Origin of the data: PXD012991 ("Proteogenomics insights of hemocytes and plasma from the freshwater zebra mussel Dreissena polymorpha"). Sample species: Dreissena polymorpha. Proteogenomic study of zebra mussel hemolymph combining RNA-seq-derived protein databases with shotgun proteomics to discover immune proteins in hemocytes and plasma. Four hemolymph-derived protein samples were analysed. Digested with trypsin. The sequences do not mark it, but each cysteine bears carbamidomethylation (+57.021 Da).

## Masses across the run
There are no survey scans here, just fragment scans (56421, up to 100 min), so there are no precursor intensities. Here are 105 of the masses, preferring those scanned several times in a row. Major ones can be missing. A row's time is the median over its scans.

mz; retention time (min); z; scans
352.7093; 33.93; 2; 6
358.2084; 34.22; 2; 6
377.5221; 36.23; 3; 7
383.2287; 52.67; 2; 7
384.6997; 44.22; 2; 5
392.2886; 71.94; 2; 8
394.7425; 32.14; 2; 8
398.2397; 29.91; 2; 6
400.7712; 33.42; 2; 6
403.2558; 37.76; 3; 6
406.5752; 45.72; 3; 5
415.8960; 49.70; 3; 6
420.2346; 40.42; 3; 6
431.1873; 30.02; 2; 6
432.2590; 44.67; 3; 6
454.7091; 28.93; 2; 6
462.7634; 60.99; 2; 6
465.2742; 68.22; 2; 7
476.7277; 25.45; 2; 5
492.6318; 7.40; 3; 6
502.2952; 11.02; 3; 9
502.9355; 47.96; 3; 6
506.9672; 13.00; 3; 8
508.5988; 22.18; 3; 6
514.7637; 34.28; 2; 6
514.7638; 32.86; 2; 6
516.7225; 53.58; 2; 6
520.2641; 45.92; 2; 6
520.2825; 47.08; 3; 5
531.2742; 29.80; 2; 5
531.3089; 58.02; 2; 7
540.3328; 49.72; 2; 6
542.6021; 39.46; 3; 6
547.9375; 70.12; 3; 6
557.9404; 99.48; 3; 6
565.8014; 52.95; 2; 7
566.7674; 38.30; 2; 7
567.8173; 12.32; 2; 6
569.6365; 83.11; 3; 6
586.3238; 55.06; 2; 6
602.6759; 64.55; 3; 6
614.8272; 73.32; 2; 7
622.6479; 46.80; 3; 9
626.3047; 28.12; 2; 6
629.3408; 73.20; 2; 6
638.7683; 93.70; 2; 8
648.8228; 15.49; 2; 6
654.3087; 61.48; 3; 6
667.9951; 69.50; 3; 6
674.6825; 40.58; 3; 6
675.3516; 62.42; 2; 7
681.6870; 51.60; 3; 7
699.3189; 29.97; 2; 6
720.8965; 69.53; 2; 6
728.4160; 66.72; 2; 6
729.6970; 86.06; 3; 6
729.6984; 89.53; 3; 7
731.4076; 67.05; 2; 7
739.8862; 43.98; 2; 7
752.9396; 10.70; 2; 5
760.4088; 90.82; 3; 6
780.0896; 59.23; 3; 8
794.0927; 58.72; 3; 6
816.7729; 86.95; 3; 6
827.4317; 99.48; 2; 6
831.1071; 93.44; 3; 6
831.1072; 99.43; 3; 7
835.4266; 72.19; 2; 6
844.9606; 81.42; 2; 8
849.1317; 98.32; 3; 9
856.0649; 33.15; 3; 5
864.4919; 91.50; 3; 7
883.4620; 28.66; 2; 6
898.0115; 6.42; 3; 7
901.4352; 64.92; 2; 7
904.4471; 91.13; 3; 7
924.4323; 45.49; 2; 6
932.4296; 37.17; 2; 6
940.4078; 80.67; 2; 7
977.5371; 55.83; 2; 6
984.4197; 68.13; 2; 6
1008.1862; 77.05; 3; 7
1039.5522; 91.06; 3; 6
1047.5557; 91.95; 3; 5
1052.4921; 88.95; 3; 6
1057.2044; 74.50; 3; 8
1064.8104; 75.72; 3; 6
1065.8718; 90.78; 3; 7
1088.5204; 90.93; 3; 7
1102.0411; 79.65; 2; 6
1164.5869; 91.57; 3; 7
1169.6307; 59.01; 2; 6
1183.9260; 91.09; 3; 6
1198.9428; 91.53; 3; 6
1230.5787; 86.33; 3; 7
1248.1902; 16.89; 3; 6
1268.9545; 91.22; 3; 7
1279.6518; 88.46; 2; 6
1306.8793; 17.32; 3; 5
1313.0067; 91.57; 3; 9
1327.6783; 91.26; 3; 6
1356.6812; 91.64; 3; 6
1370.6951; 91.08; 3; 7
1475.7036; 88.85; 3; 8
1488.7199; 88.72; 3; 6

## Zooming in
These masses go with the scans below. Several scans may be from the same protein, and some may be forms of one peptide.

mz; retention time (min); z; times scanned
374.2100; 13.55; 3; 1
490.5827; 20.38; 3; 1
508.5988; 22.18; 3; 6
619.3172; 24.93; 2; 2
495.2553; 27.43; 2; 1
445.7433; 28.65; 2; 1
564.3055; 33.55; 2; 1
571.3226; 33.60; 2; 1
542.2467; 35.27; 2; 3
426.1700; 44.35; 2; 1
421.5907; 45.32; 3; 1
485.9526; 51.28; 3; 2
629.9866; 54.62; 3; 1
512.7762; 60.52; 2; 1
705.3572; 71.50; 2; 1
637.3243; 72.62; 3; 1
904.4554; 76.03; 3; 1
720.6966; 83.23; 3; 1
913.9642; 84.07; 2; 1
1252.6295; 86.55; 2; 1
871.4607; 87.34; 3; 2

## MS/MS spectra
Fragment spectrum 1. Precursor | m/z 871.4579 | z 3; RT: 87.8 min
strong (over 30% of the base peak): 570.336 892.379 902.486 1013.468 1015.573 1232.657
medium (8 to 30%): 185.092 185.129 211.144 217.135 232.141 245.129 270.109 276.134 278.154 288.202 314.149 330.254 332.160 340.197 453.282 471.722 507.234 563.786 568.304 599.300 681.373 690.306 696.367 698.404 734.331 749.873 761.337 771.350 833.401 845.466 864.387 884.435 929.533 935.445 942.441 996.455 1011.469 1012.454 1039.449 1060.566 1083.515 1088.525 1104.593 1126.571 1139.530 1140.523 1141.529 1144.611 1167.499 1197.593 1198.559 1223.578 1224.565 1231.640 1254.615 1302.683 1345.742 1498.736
Proposed peptide: AIPK[+43.0058]ALDQMDALASEIGFQPLQGR - fairly high, 90%
Fragment matches:
232.141 → y2
570.336 → y5
845.466 → y7
902.486 → y8
1015.573 → y9
1144.611 → y10
1231.640 → y11
1302.683 → y12
185.129 → b2
453.282 → b4
563.786 → b10++
1197.593 → b11
599.300 → b11++
681.373 → y6-NH3
340.197 → int. PK[+43.0058]A
696.367 → int. PK[+43.0058]ALDQ

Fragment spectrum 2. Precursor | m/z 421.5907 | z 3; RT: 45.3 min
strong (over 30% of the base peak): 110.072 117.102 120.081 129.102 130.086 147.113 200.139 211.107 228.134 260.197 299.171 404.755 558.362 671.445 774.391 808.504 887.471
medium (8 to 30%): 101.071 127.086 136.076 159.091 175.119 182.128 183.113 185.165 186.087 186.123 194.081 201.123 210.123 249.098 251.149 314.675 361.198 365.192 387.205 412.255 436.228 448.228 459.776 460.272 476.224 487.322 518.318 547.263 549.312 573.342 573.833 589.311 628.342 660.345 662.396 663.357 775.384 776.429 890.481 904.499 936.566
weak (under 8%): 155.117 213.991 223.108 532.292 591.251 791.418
Proposed peptide: VQVQHIANLIK - high, 99%
Fragment matches:
147.113 → y1
260.197 → y2
487.322 → y4
558.362 → y5
671.445 → y6
808.504 → y7
404.755 → y7++
936.566 → y8
518.318 → y9++
228.134 → b2
890.481 → b8
129.102 → y1-H2O
130.086 → y1-NH3
460.272 → y8-NH3++
573.833 → y10-NH3++
210.123 → b2-H2O
211.107 → b2-NH3
200.139 → a2
186.087 → int. AN
251.149 → int. HI
299.171 → int. IAN
365.192 → int. VQH
412.255 → int. IANL
436.228 → int. HIAN
101.071 → imm. Q
110.072 → imm. H

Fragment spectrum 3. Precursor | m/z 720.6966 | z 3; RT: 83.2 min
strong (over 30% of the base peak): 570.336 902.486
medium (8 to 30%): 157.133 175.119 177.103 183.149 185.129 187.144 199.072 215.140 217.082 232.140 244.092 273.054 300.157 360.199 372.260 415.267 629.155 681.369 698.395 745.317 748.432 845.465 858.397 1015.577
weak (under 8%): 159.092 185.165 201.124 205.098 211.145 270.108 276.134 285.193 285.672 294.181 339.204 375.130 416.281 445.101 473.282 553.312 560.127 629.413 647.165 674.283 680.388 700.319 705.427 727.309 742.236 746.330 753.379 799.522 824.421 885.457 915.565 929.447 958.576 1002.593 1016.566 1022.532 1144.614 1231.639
Against scan 1, the neutral mass is about 452.28 Da lighter. Recurring here: that scan's b2, y2, y5, y7, y8, y9, y10 and y11. Moved by the same mass: that scan's b11 to 745.317 (b7 here).
Proposed peptide: ALDQMDALASEIGFQPLQGR - high, 99%
Fragment matches:
175.119 → y1
232.140 → y2
360.199 → y3
473.282 → y4
570.336 → y5
285.672 → y5++
698.395 → y6
845.465 → y7
902.486 → y8
1015.577 → y9
1144.614 → y10
1231.639 → y11
185.129 → b2
300.157 → b3
674.283 → b6
745.317 → b7
858.397 → b8
929.447 → b9
553.312 → y5-NH3
681.369 → y6-NH3
885.457 → y8-NH3
727.309 → b7-H2O
157.133 → a2
177.103 → int. GF-CO
183.149 → int. PL-CO
199.072 → int. SE-H2O
205.098 → int. GF
211.145 → int. PL
217.082 → int. SE
244.092 → int. DQ
276.134 → int. FQ
339.204 → int. QPL

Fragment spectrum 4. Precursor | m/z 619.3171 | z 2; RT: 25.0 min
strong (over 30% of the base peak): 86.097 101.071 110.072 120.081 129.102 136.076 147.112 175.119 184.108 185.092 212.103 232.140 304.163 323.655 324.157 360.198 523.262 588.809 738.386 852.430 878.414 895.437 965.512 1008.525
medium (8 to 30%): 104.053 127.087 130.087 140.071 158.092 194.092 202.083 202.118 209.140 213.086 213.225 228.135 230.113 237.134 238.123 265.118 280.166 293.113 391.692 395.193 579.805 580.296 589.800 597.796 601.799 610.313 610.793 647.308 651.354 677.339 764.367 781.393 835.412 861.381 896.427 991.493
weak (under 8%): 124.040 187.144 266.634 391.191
Proposed peptide: QTINSK[+43.0058]YQGR - medium, 75% / other - very low, 25%
Fragment matches:
175.119 → y1
232.140 → y2
360.198 → y3
523.262 → y4
781.393 → y6
895.437 → y7
1008.525 → y8
230.113 → b2
158.092 → y1-NH3
677.339 → y5-NH3
764.367 → y6-NH3
878.414 → y7-NH3
991.493 → y8-NH3
212.103 → b2-H2O
213.086 → b2-NH3
101.071 → a1
202.118 → a2
610.313 → precursor-H2O++
202.083 → int. NS
228.135 → int. IN
86.097 → imm. L/I
136.076 → imm. Y

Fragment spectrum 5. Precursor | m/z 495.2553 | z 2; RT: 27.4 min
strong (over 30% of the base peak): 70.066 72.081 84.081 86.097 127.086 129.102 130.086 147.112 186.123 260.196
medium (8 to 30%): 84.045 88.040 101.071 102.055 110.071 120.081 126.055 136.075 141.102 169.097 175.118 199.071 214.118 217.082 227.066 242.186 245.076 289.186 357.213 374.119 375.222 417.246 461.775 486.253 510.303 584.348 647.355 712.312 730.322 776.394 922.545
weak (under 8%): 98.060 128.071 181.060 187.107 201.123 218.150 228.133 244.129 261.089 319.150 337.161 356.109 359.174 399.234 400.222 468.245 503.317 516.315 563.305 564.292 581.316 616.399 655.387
Proposed peptide: NVEMVQAAK - fairly high, 90%
Fragment matches:
147.112 → y1
218.150 → y2
289.186 → y3
417.246 → y4
516.315 → y5
647.355 → y6
776.394 → y7
214.118 → b2
129.102 → y1-H2O
130.086 → y1-NH3
201.123 → y2-NH3
399.234 → y4-H2O
400.222 → y4-NH3
186.123 → a2
486.253 → precursor-H2O++
359.174 → int. MVQ
72.081 → imm. V
84.045 → imm. E-H2O
84.081 → imm. K-NH3
101.071 → imm. Q
102.055 → imm. E

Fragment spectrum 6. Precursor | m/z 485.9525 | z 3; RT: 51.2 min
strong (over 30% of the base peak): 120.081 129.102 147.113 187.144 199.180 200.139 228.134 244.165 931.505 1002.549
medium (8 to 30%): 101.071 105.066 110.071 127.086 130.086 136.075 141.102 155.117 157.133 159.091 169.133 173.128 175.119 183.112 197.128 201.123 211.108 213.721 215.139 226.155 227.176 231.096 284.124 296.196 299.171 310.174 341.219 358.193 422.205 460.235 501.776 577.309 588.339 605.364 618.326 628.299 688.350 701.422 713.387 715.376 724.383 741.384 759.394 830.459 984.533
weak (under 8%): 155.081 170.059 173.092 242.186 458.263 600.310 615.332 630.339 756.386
Proposed peptide: ILNLATELKSEPK - high, 99%
Fragment matches:
147.113 → y1
244.165 → y2
460.235 → y4
588.339 → y5
701.422 → y6
830.459 → y7
931.505 → y8
1002.549 → y9
501.776 → y9++
615.332 → y11++
227.176 → b2
341.219 → b3
129.102 → y1-H2O
130.086 → y1-NH3
226.155 → y2-H2O
984.533 → y9-H2O
199.180 → a2
299.171 → int. NLA
458.263 → int. ELKS

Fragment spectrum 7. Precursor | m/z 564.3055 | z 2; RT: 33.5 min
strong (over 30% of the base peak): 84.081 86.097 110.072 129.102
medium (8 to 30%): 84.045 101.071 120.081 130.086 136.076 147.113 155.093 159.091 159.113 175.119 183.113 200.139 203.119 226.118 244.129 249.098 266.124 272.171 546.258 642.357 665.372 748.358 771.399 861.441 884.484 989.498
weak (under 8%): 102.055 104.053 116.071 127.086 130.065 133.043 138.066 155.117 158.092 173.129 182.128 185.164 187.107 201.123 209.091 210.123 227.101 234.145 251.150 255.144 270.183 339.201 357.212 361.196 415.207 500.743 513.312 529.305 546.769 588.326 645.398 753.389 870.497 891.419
Proposed peptide: DKLEEQLPR - high, 99%
Fragment matches:
175.119 → y1
272.171 → y2
513.312 → y4
642.357 → y5
771.399 → y6
884.484 → y7
244.129 → b2
357.212 → b3
158.092 → y1-NH3
255.144 → y2-NH3
753.389 → y6-H2O
226.118 → b2-H2O
227.101 → b2-NH3
339.201 → b3-H2O
84.045 → imm. E-H2O
84.081 → imm. K-NH3
86.097 → imm. L/I
101.071 → imm. Q
102.055 → imm. E

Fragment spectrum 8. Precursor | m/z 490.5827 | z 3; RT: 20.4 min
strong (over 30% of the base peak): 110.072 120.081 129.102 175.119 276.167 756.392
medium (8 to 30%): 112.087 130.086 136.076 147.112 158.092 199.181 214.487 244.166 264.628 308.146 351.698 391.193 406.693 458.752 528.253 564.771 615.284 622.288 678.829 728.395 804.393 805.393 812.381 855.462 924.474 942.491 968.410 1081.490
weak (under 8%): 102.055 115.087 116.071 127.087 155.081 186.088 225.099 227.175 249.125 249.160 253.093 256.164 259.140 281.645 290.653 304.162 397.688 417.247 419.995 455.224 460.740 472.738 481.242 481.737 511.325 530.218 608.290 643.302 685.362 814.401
Proposed peptide: LIDREEVSHDTR - high, 99%
Fragment matches:
175.119 → y1
276.167 → y2
391.193 → y3
528.253 → y4
264.628 → y4++
615.284 → y5
308.146 → y5++
564.771 → y9++
622.288 → y10++
678.829 → y11++
227.175 → b2
756.392 → b6
855.462 → b7
942.491 → b8
158.092 → y1-NH3
259.140 → y2-NH3
924.474 → b8-H2O
199.181 → a2
728.395 → a6
225.099 → int. SH
253.093 → int. HD
530.218 → int. DREE
102.055 → imm. E
110.072 → imm. H
112.087 → imm. R-NH3

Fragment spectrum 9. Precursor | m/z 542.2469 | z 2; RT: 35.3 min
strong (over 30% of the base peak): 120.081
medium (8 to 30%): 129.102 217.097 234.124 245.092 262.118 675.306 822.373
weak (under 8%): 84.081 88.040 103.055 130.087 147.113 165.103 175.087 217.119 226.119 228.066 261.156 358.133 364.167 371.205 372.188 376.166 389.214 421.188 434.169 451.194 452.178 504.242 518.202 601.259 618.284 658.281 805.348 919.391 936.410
Proposed peptide: FNFGNDQNK - medium, 75% / other - very low, 25%
Fragment matches:
147.113 → y1
261.156 → y2
389.214 → y3
504.242 → y4
618.284 → y5
675.306 → y6
822.373 → y7
936.410 → y8
262.118 → b2
129.102 → y1-H2O
130.087 → y1-NH3
371.205 → y3-H2O
372.188 → y3-NH3
601.259 → y5-NH3
658.281 → y6-NH3
805.348 → y7-NH3
919.391 → y8-NH3
245.092 → b2-NH3
234.124 → a2
358.133 → int. NDQ
434.169 → int. FGND
84.081 → imm. K-NH3
88.040 → imm. D
120.081 → imm. F

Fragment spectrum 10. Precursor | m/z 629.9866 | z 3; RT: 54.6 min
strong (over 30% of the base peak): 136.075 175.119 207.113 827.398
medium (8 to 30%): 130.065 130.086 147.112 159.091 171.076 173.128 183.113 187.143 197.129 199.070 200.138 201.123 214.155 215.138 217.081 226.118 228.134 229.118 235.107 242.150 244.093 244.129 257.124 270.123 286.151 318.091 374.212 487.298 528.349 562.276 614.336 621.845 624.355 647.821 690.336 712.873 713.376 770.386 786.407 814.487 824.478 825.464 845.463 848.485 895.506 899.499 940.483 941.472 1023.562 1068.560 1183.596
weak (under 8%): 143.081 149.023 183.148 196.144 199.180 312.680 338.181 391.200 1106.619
Proposed peptide: QLSM[+15.9949]DCIQASLHLAQR isolated at M+1 - fairly high, 90%
Fragment matches:
175.119 → y1
374.212 → y3
487.298 → y4
624.355 → y5
312.680 → y5++
824.478 → y7
895.506 → y8
1023.562 → y9
242.150 → b2
286.151 → y2-NH3
214.155 → a2

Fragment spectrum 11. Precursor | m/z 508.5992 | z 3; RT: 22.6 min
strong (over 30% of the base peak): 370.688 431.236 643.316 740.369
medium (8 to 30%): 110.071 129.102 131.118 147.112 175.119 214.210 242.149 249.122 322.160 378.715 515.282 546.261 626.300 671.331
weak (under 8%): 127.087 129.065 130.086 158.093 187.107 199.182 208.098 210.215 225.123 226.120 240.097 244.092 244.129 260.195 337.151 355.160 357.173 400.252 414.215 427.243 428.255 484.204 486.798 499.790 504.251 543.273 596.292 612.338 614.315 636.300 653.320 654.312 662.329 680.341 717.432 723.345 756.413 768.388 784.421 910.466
Proposed peptide: no peptide assigned

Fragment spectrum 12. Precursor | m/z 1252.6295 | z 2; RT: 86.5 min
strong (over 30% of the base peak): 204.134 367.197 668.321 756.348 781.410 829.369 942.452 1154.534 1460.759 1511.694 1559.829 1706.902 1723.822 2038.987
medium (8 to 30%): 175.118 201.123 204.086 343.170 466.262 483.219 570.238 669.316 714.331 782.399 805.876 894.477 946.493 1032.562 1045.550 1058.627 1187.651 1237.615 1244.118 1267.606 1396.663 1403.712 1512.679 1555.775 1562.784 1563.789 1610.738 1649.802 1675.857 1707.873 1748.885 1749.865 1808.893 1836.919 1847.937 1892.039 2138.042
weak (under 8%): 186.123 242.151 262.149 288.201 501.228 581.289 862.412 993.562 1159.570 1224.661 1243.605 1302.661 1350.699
Proposed peptide: RADELEDLPDLEDVIISDVYGK - high, 99%
Fragment matches:
204.134 → y2
367.197 → y3
466.262 → y4
581.289 → y5
668.321 → y6
781.410 → y7
894.477 → y8
993.562 → y9
1237.615 → y11
1350.699 → y12
1562.784 → y14
1675.857 → y15
343.170 → b3
714.331 → b6
829.369 → b7
942.452 → b8
1154.534 → b10
1267.606 → b11
1396.663 → b12
1511.694 → b13
756.348 → b13++
1610.738 → b14
805.876 → b14++
1723.822 → b15
862.412 → b15++
1836.919 → b16
2038.987 → b18
2138.042 → b19
186.123 → y2-H2O
1243.605 → precursor-H2O++
1244.118 → precursor-NH3++
201.123 → int. IS
570.238 → int. PDLED
1563.789 → y14 isotope

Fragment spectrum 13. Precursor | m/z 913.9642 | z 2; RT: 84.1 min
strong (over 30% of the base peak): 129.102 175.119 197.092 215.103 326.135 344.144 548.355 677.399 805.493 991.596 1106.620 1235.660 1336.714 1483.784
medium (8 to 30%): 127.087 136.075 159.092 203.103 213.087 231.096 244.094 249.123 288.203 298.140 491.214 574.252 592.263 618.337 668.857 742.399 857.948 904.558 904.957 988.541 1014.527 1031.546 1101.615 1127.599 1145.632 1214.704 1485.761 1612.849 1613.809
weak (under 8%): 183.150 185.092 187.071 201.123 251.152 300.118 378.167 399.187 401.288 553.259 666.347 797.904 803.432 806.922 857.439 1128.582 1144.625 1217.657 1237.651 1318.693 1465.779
Proposed peptide: [+42.0106]-ATEFTEDSVKEFLLR - high, 99%
Fragment matches:
175.119 → y1
288.203 → y2
401.288 → y3
548.355 → y4
677.399 → y5
805.493 → y6
904.558 → y7
991.596 → y8
1106.620 → y9
1235.660 → y10
618.337 → y10++
1336.714 → y11
668.857 → y11++
1483.784 → y12
742.399 → y12++
806.922 → y13++
857.439 → y14++
215.103 → b2
344.144 → b3
491.214 → b4
592.263 → b5
1217.657 → y10-H2O
1318.693 → y11-H2O
1465.779 → y12-H2O
797.904 → y13-H2O++
197.092 → b2-H2O
326.135 → b3-H2O
574.252 → b5-H2O
904.957 → precursor-H2O++
203.103 → int. TE-CO
213.087 → int. TE-H2O
231.096 → int. TE
249.123 → int. FT
378.167 → int. TEF
857.948 → y14++ isotope

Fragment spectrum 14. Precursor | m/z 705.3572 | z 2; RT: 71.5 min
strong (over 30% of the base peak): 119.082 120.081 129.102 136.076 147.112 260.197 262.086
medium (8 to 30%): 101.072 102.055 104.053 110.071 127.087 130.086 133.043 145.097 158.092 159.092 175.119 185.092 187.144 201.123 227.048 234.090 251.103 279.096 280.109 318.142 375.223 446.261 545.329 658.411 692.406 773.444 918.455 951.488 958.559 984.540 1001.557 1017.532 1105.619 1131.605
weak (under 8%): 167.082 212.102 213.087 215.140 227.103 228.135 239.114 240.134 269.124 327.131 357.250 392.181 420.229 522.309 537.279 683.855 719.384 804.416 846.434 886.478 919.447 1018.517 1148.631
Proposed peptide: DYLVGEIVESER isolated at M+1 - low, 60% / other - low, 40%
Fragment matches:
175.119 → y1
918.455 → y8
1017.532 → y9
279.096 → b2
392.181 → b3
1018.517 → b9
158.092 → y1-NH3
251.103 → a2
102.055 → imm. E
136.076 → imm. Y

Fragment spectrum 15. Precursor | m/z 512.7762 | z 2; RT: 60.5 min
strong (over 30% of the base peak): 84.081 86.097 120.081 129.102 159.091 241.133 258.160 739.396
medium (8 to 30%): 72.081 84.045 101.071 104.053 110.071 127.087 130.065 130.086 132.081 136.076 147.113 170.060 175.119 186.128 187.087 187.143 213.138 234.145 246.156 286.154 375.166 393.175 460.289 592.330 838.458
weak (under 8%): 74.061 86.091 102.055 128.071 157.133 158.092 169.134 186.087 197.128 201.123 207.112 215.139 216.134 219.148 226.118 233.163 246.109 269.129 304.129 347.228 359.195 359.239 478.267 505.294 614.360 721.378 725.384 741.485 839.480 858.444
Proposed peptide: WVFSSAISK - high, 99%
Fragment matches:
147.113 → y1
234.145 → y2
347.228 → y3
505.294 → y5
592.330 → y6
739.396 → y7
838.458 → y8
286.154 → b2
129.102 → y1-H2O
130.086 → y1-NH3
216.134 → y2-H2O
201.123 → y4-NH3++
721.378 → y7-H2O
258.160 → a2
246.109 → int. SSA
393.175 → int. FSSA
72.081 → imm. V
84.081 → imm. K-NH3
86.097 → imm. L/I
120.081 → imm. F
159.091 → imm. W

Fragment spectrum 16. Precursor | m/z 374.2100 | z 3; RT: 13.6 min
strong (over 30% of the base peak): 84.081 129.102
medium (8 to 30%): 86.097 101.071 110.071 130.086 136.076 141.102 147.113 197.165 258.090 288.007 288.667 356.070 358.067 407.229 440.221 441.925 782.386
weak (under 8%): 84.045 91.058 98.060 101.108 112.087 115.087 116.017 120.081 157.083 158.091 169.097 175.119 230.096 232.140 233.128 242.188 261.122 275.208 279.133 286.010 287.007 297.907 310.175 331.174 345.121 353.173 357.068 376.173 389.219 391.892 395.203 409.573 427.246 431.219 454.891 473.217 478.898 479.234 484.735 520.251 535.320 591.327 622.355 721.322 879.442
Proposed peptide: KLPCSKPYK - high, 99%
Fragment matches:
147.113 → y1
310.175 → y2
407.229 → y3
535.320 → y4
622.355 → y5
782.386 → y6
879.442 → y7
440.221 → y7++
242.188 → b2
129.102 → y1-H2O
130.086 → y1-NH3
389.219 → y3-H2O
431.219 → y7-H2O++
101.108 → a1
345.121 → int. PCS
473.217 → int. PCSK
84.081 → imm. K-NH3
86.097 → imm. L/I
136.076 → imm. Y

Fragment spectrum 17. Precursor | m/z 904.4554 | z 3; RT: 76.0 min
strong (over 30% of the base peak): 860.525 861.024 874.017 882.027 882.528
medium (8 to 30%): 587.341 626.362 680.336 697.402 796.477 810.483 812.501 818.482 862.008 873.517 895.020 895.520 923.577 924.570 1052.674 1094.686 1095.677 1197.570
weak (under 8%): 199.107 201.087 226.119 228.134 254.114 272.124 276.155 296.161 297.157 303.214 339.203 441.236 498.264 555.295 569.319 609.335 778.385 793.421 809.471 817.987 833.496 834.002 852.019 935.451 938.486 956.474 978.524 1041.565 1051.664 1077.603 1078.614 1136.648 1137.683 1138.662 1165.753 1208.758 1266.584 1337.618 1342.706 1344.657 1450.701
Proposed peptide: EAAACQENNPLGLHQVMFIPTIEK isolated at M+1 - medium, 75% / other - very low, 25%
Fragment matches:
276.155 → y2
587.341 → y5
1077.603 → y9
201.087 → b2
272.124 → b3
254.114 → b3-H2O
1078.614 → y9 isotope

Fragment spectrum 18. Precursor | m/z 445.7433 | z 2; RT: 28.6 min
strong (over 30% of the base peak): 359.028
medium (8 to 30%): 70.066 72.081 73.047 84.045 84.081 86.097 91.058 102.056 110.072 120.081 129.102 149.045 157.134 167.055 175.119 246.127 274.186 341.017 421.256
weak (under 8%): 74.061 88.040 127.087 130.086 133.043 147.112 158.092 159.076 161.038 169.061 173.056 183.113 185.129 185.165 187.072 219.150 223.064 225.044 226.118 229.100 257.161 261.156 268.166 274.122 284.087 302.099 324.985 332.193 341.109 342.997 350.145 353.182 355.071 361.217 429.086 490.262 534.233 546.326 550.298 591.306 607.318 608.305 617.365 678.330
Proposed peptide: CLATIANK - high, 99%
Fragment matches:
147.112 → y1
261.156 → y2
332.193 → y3
546.326 → y5
617.365 → y6
274.122 → b2
129.102 → y1-H2O
130.086 → y1-NH3
133.043 → a1
246.127 → a2
74.061 → imm. T
84.081 → imm. K-NH3
86.097 → imm. L/I

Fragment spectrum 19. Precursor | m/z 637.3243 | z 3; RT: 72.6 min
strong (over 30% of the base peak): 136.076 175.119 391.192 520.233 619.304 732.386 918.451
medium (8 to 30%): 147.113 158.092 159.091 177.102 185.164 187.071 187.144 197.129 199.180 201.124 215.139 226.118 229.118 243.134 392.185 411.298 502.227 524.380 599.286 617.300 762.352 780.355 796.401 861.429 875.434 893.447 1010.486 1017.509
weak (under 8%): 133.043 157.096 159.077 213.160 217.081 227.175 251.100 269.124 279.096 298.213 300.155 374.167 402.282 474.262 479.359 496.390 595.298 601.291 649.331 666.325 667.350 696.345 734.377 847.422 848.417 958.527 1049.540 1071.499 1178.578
Proposed peptide: ELMKDYLVGEIVESER - high, 99%
Fragment matches:
175.119 → y1
391.192 → y3
520.233 → y4
619.304 → y5
732.386 → y6
861.429 → y7
918.451 → y8
1017.509 → y9
243.134 → b2
617.300 → b5
780.355 → b6
893.447 → b7
1049.540 → b9
1178.578 → b10
158.092 → y1-NH3
374.167 → y3-NH3
502.227 → y4-H2O
601.291 → y5-H2O
696.345 → y12-NH3++
599.286 → b5-H2O
762.352 → b6-H2O
875.434 → b7-H2O
215.139 → a2
157.096 → int. VG
159.077 → int. GE-CO
185.164 → int. LV-CO
187.071 → int. GE
201.124 → int. VE-CO
213.160 → int. LV
217.081 → int. ES
229.118 → int. VE
251.100 → int. DY-CO
279.096 → int. DY
300.155 → int. GEI
136.076 → imm. Y

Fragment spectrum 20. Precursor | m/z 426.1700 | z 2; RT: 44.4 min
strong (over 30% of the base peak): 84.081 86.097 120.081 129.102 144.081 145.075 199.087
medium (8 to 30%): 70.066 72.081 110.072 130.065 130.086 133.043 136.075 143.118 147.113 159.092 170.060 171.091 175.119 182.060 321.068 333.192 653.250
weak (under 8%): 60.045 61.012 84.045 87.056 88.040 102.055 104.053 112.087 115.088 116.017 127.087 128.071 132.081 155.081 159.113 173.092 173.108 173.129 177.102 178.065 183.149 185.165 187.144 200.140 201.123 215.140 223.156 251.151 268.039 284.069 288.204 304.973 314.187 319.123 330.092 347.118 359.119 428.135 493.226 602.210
Proposed peptide: unknown

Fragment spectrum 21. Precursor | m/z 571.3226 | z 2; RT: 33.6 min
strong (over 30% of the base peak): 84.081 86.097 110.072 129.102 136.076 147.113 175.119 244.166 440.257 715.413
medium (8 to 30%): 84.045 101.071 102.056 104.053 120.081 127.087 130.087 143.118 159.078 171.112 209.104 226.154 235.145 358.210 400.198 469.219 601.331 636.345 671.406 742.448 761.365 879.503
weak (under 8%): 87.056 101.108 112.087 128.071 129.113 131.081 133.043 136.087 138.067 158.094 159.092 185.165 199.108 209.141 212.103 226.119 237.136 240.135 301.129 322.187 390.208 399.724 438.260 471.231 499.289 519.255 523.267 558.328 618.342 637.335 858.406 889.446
Proposed peptide: VYHALSNLPK - high, 99%
Fragment matches:
147.113 → y1
244.166 → y2
558.328 → y5
671.406 → y6
742.448 → y7
879.503 → y8
440.257 → y8++
400.198 → b3
471.231 → b4
129.102 → y1-H2O
130.087 → y1-NH3
226.154 → y2-H2O
235.145 → a2
209.104 → int. HA
301.129 → int. YH
322.187 → int. HAL
84.081 → imm. K-NH3
86.097 → imm. L/I
87.056 → imm. N
101.108 → imm. K
110.072 → imm. H
136.076 → imm. Y

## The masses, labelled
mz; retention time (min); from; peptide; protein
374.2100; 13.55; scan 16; KLPCSKPYK; Uncharacterized protein (A0A9D4D1E3)
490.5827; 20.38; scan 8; LIDREEVSHDTR; FAD-binding FR-type domain-containing protein (A0A9D4RST1)
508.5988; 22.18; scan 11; not assigned; -
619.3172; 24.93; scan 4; QTINSK[+43.0058]YQGR (uncertain); Tetraspanin (A0A9D3Z1G9), if the peptide is right
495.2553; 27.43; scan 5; NVEMVQAAK; CYTH domain-containing protein (A0A9D4E7V0)
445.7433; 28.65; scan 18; CLATIANK; Maestro heat-like repeat-containing protein family member 1 (A0A9D4IM11)
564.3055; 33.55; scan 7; DKLEEQLPR; Maestro heat-like repeat-containing protein family member 1 (A0A9D4IM11)
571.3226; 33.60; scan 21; VYHALSNLPK; PCI domain-containing protein (A0A9D3YX69)
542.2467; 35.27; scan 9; FNFGNDQNK (uncertain); -
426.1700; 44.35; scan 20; not assigned; -
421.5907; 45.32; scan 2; VQVQHIANLIK; PCI domain-containing protein (A0A9D3YX69)
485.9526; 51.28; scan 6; ILNLATELKSEPK; CYTH domain-containing protein (A0A9D4E7V0)
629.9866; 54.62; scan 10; QLSM[+15.9949]DCIQASLHLAQR isolated at M+1; Maestro heat-like repeat-containing protein family member 1 (A0A9D4IM11)
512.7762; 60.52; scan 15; WVFSSAISK; Maestro heat-like repeat-containing protein family member 1 (A0A9D4IM11)
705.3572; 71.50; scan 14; DYLVGEIVESER isolated at M+1 (uncertain); Cytochrome b5 (A0A9D4IHK1), if the peptide is right
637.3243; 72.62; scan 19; ELMKDYLVGEIVESER; Cytochrome b5 (A0A9D4IHK1)
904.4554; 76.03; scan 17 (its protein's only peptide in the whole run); EAAACQENNPLGLHQVMFIPTIEK isolated at M+1 (uncertain); Acyl-coenzyme A oxidase (A0A9D4DHL7), if the peptide is right (rests on one peptide)
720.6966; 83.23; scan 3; ALDQMDALASEIGFQPLQGR; CYTH domain-containing protein (A0A9D4E7V0)
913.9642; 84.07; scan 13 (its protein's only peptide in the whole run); [+42.0106]-ATEFTEDSVKEFLLR; SOWAHA-C winged helix-turn-helix domain-containing protein (A0A9D4DWR0) (rests on one peptide)
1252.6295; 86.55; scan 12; RADELEDLPDLEDVIISDVYGK; CYTH domain-containing protein (A0A9D4E7V0)
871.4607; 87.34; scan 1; AIPK[+43.0058]ALDQMDALASEIGFQPLQGR; CYTH domain-containing protein (A0A9D4E7V0)

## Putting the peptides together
- Scans 1, 3, 5, 6 and 12: 5 peptides of CYTH domain-containing protein (DPMN_175739, A0A9D4E7V0). These scans cover residues 270-282, 317-338, 404-412 and 635-658 of its 658 residues.
- Scans 2 and 21: 2 peptides of PCI domain-containing protein (DPMN_065823, A0A9D3YX69). These scans cover residues 152-161 and 461-471 of its 538 residues.
- Scans 7, 10, 15 and 18: 4 peptides of Maestro heat-like repeat-containing protein family member 1 (DPMN_177843, A0A9D4IM11). These scans cover residues 193-201, 267-275, 517-524 and 998-1013 of its 1670 residues.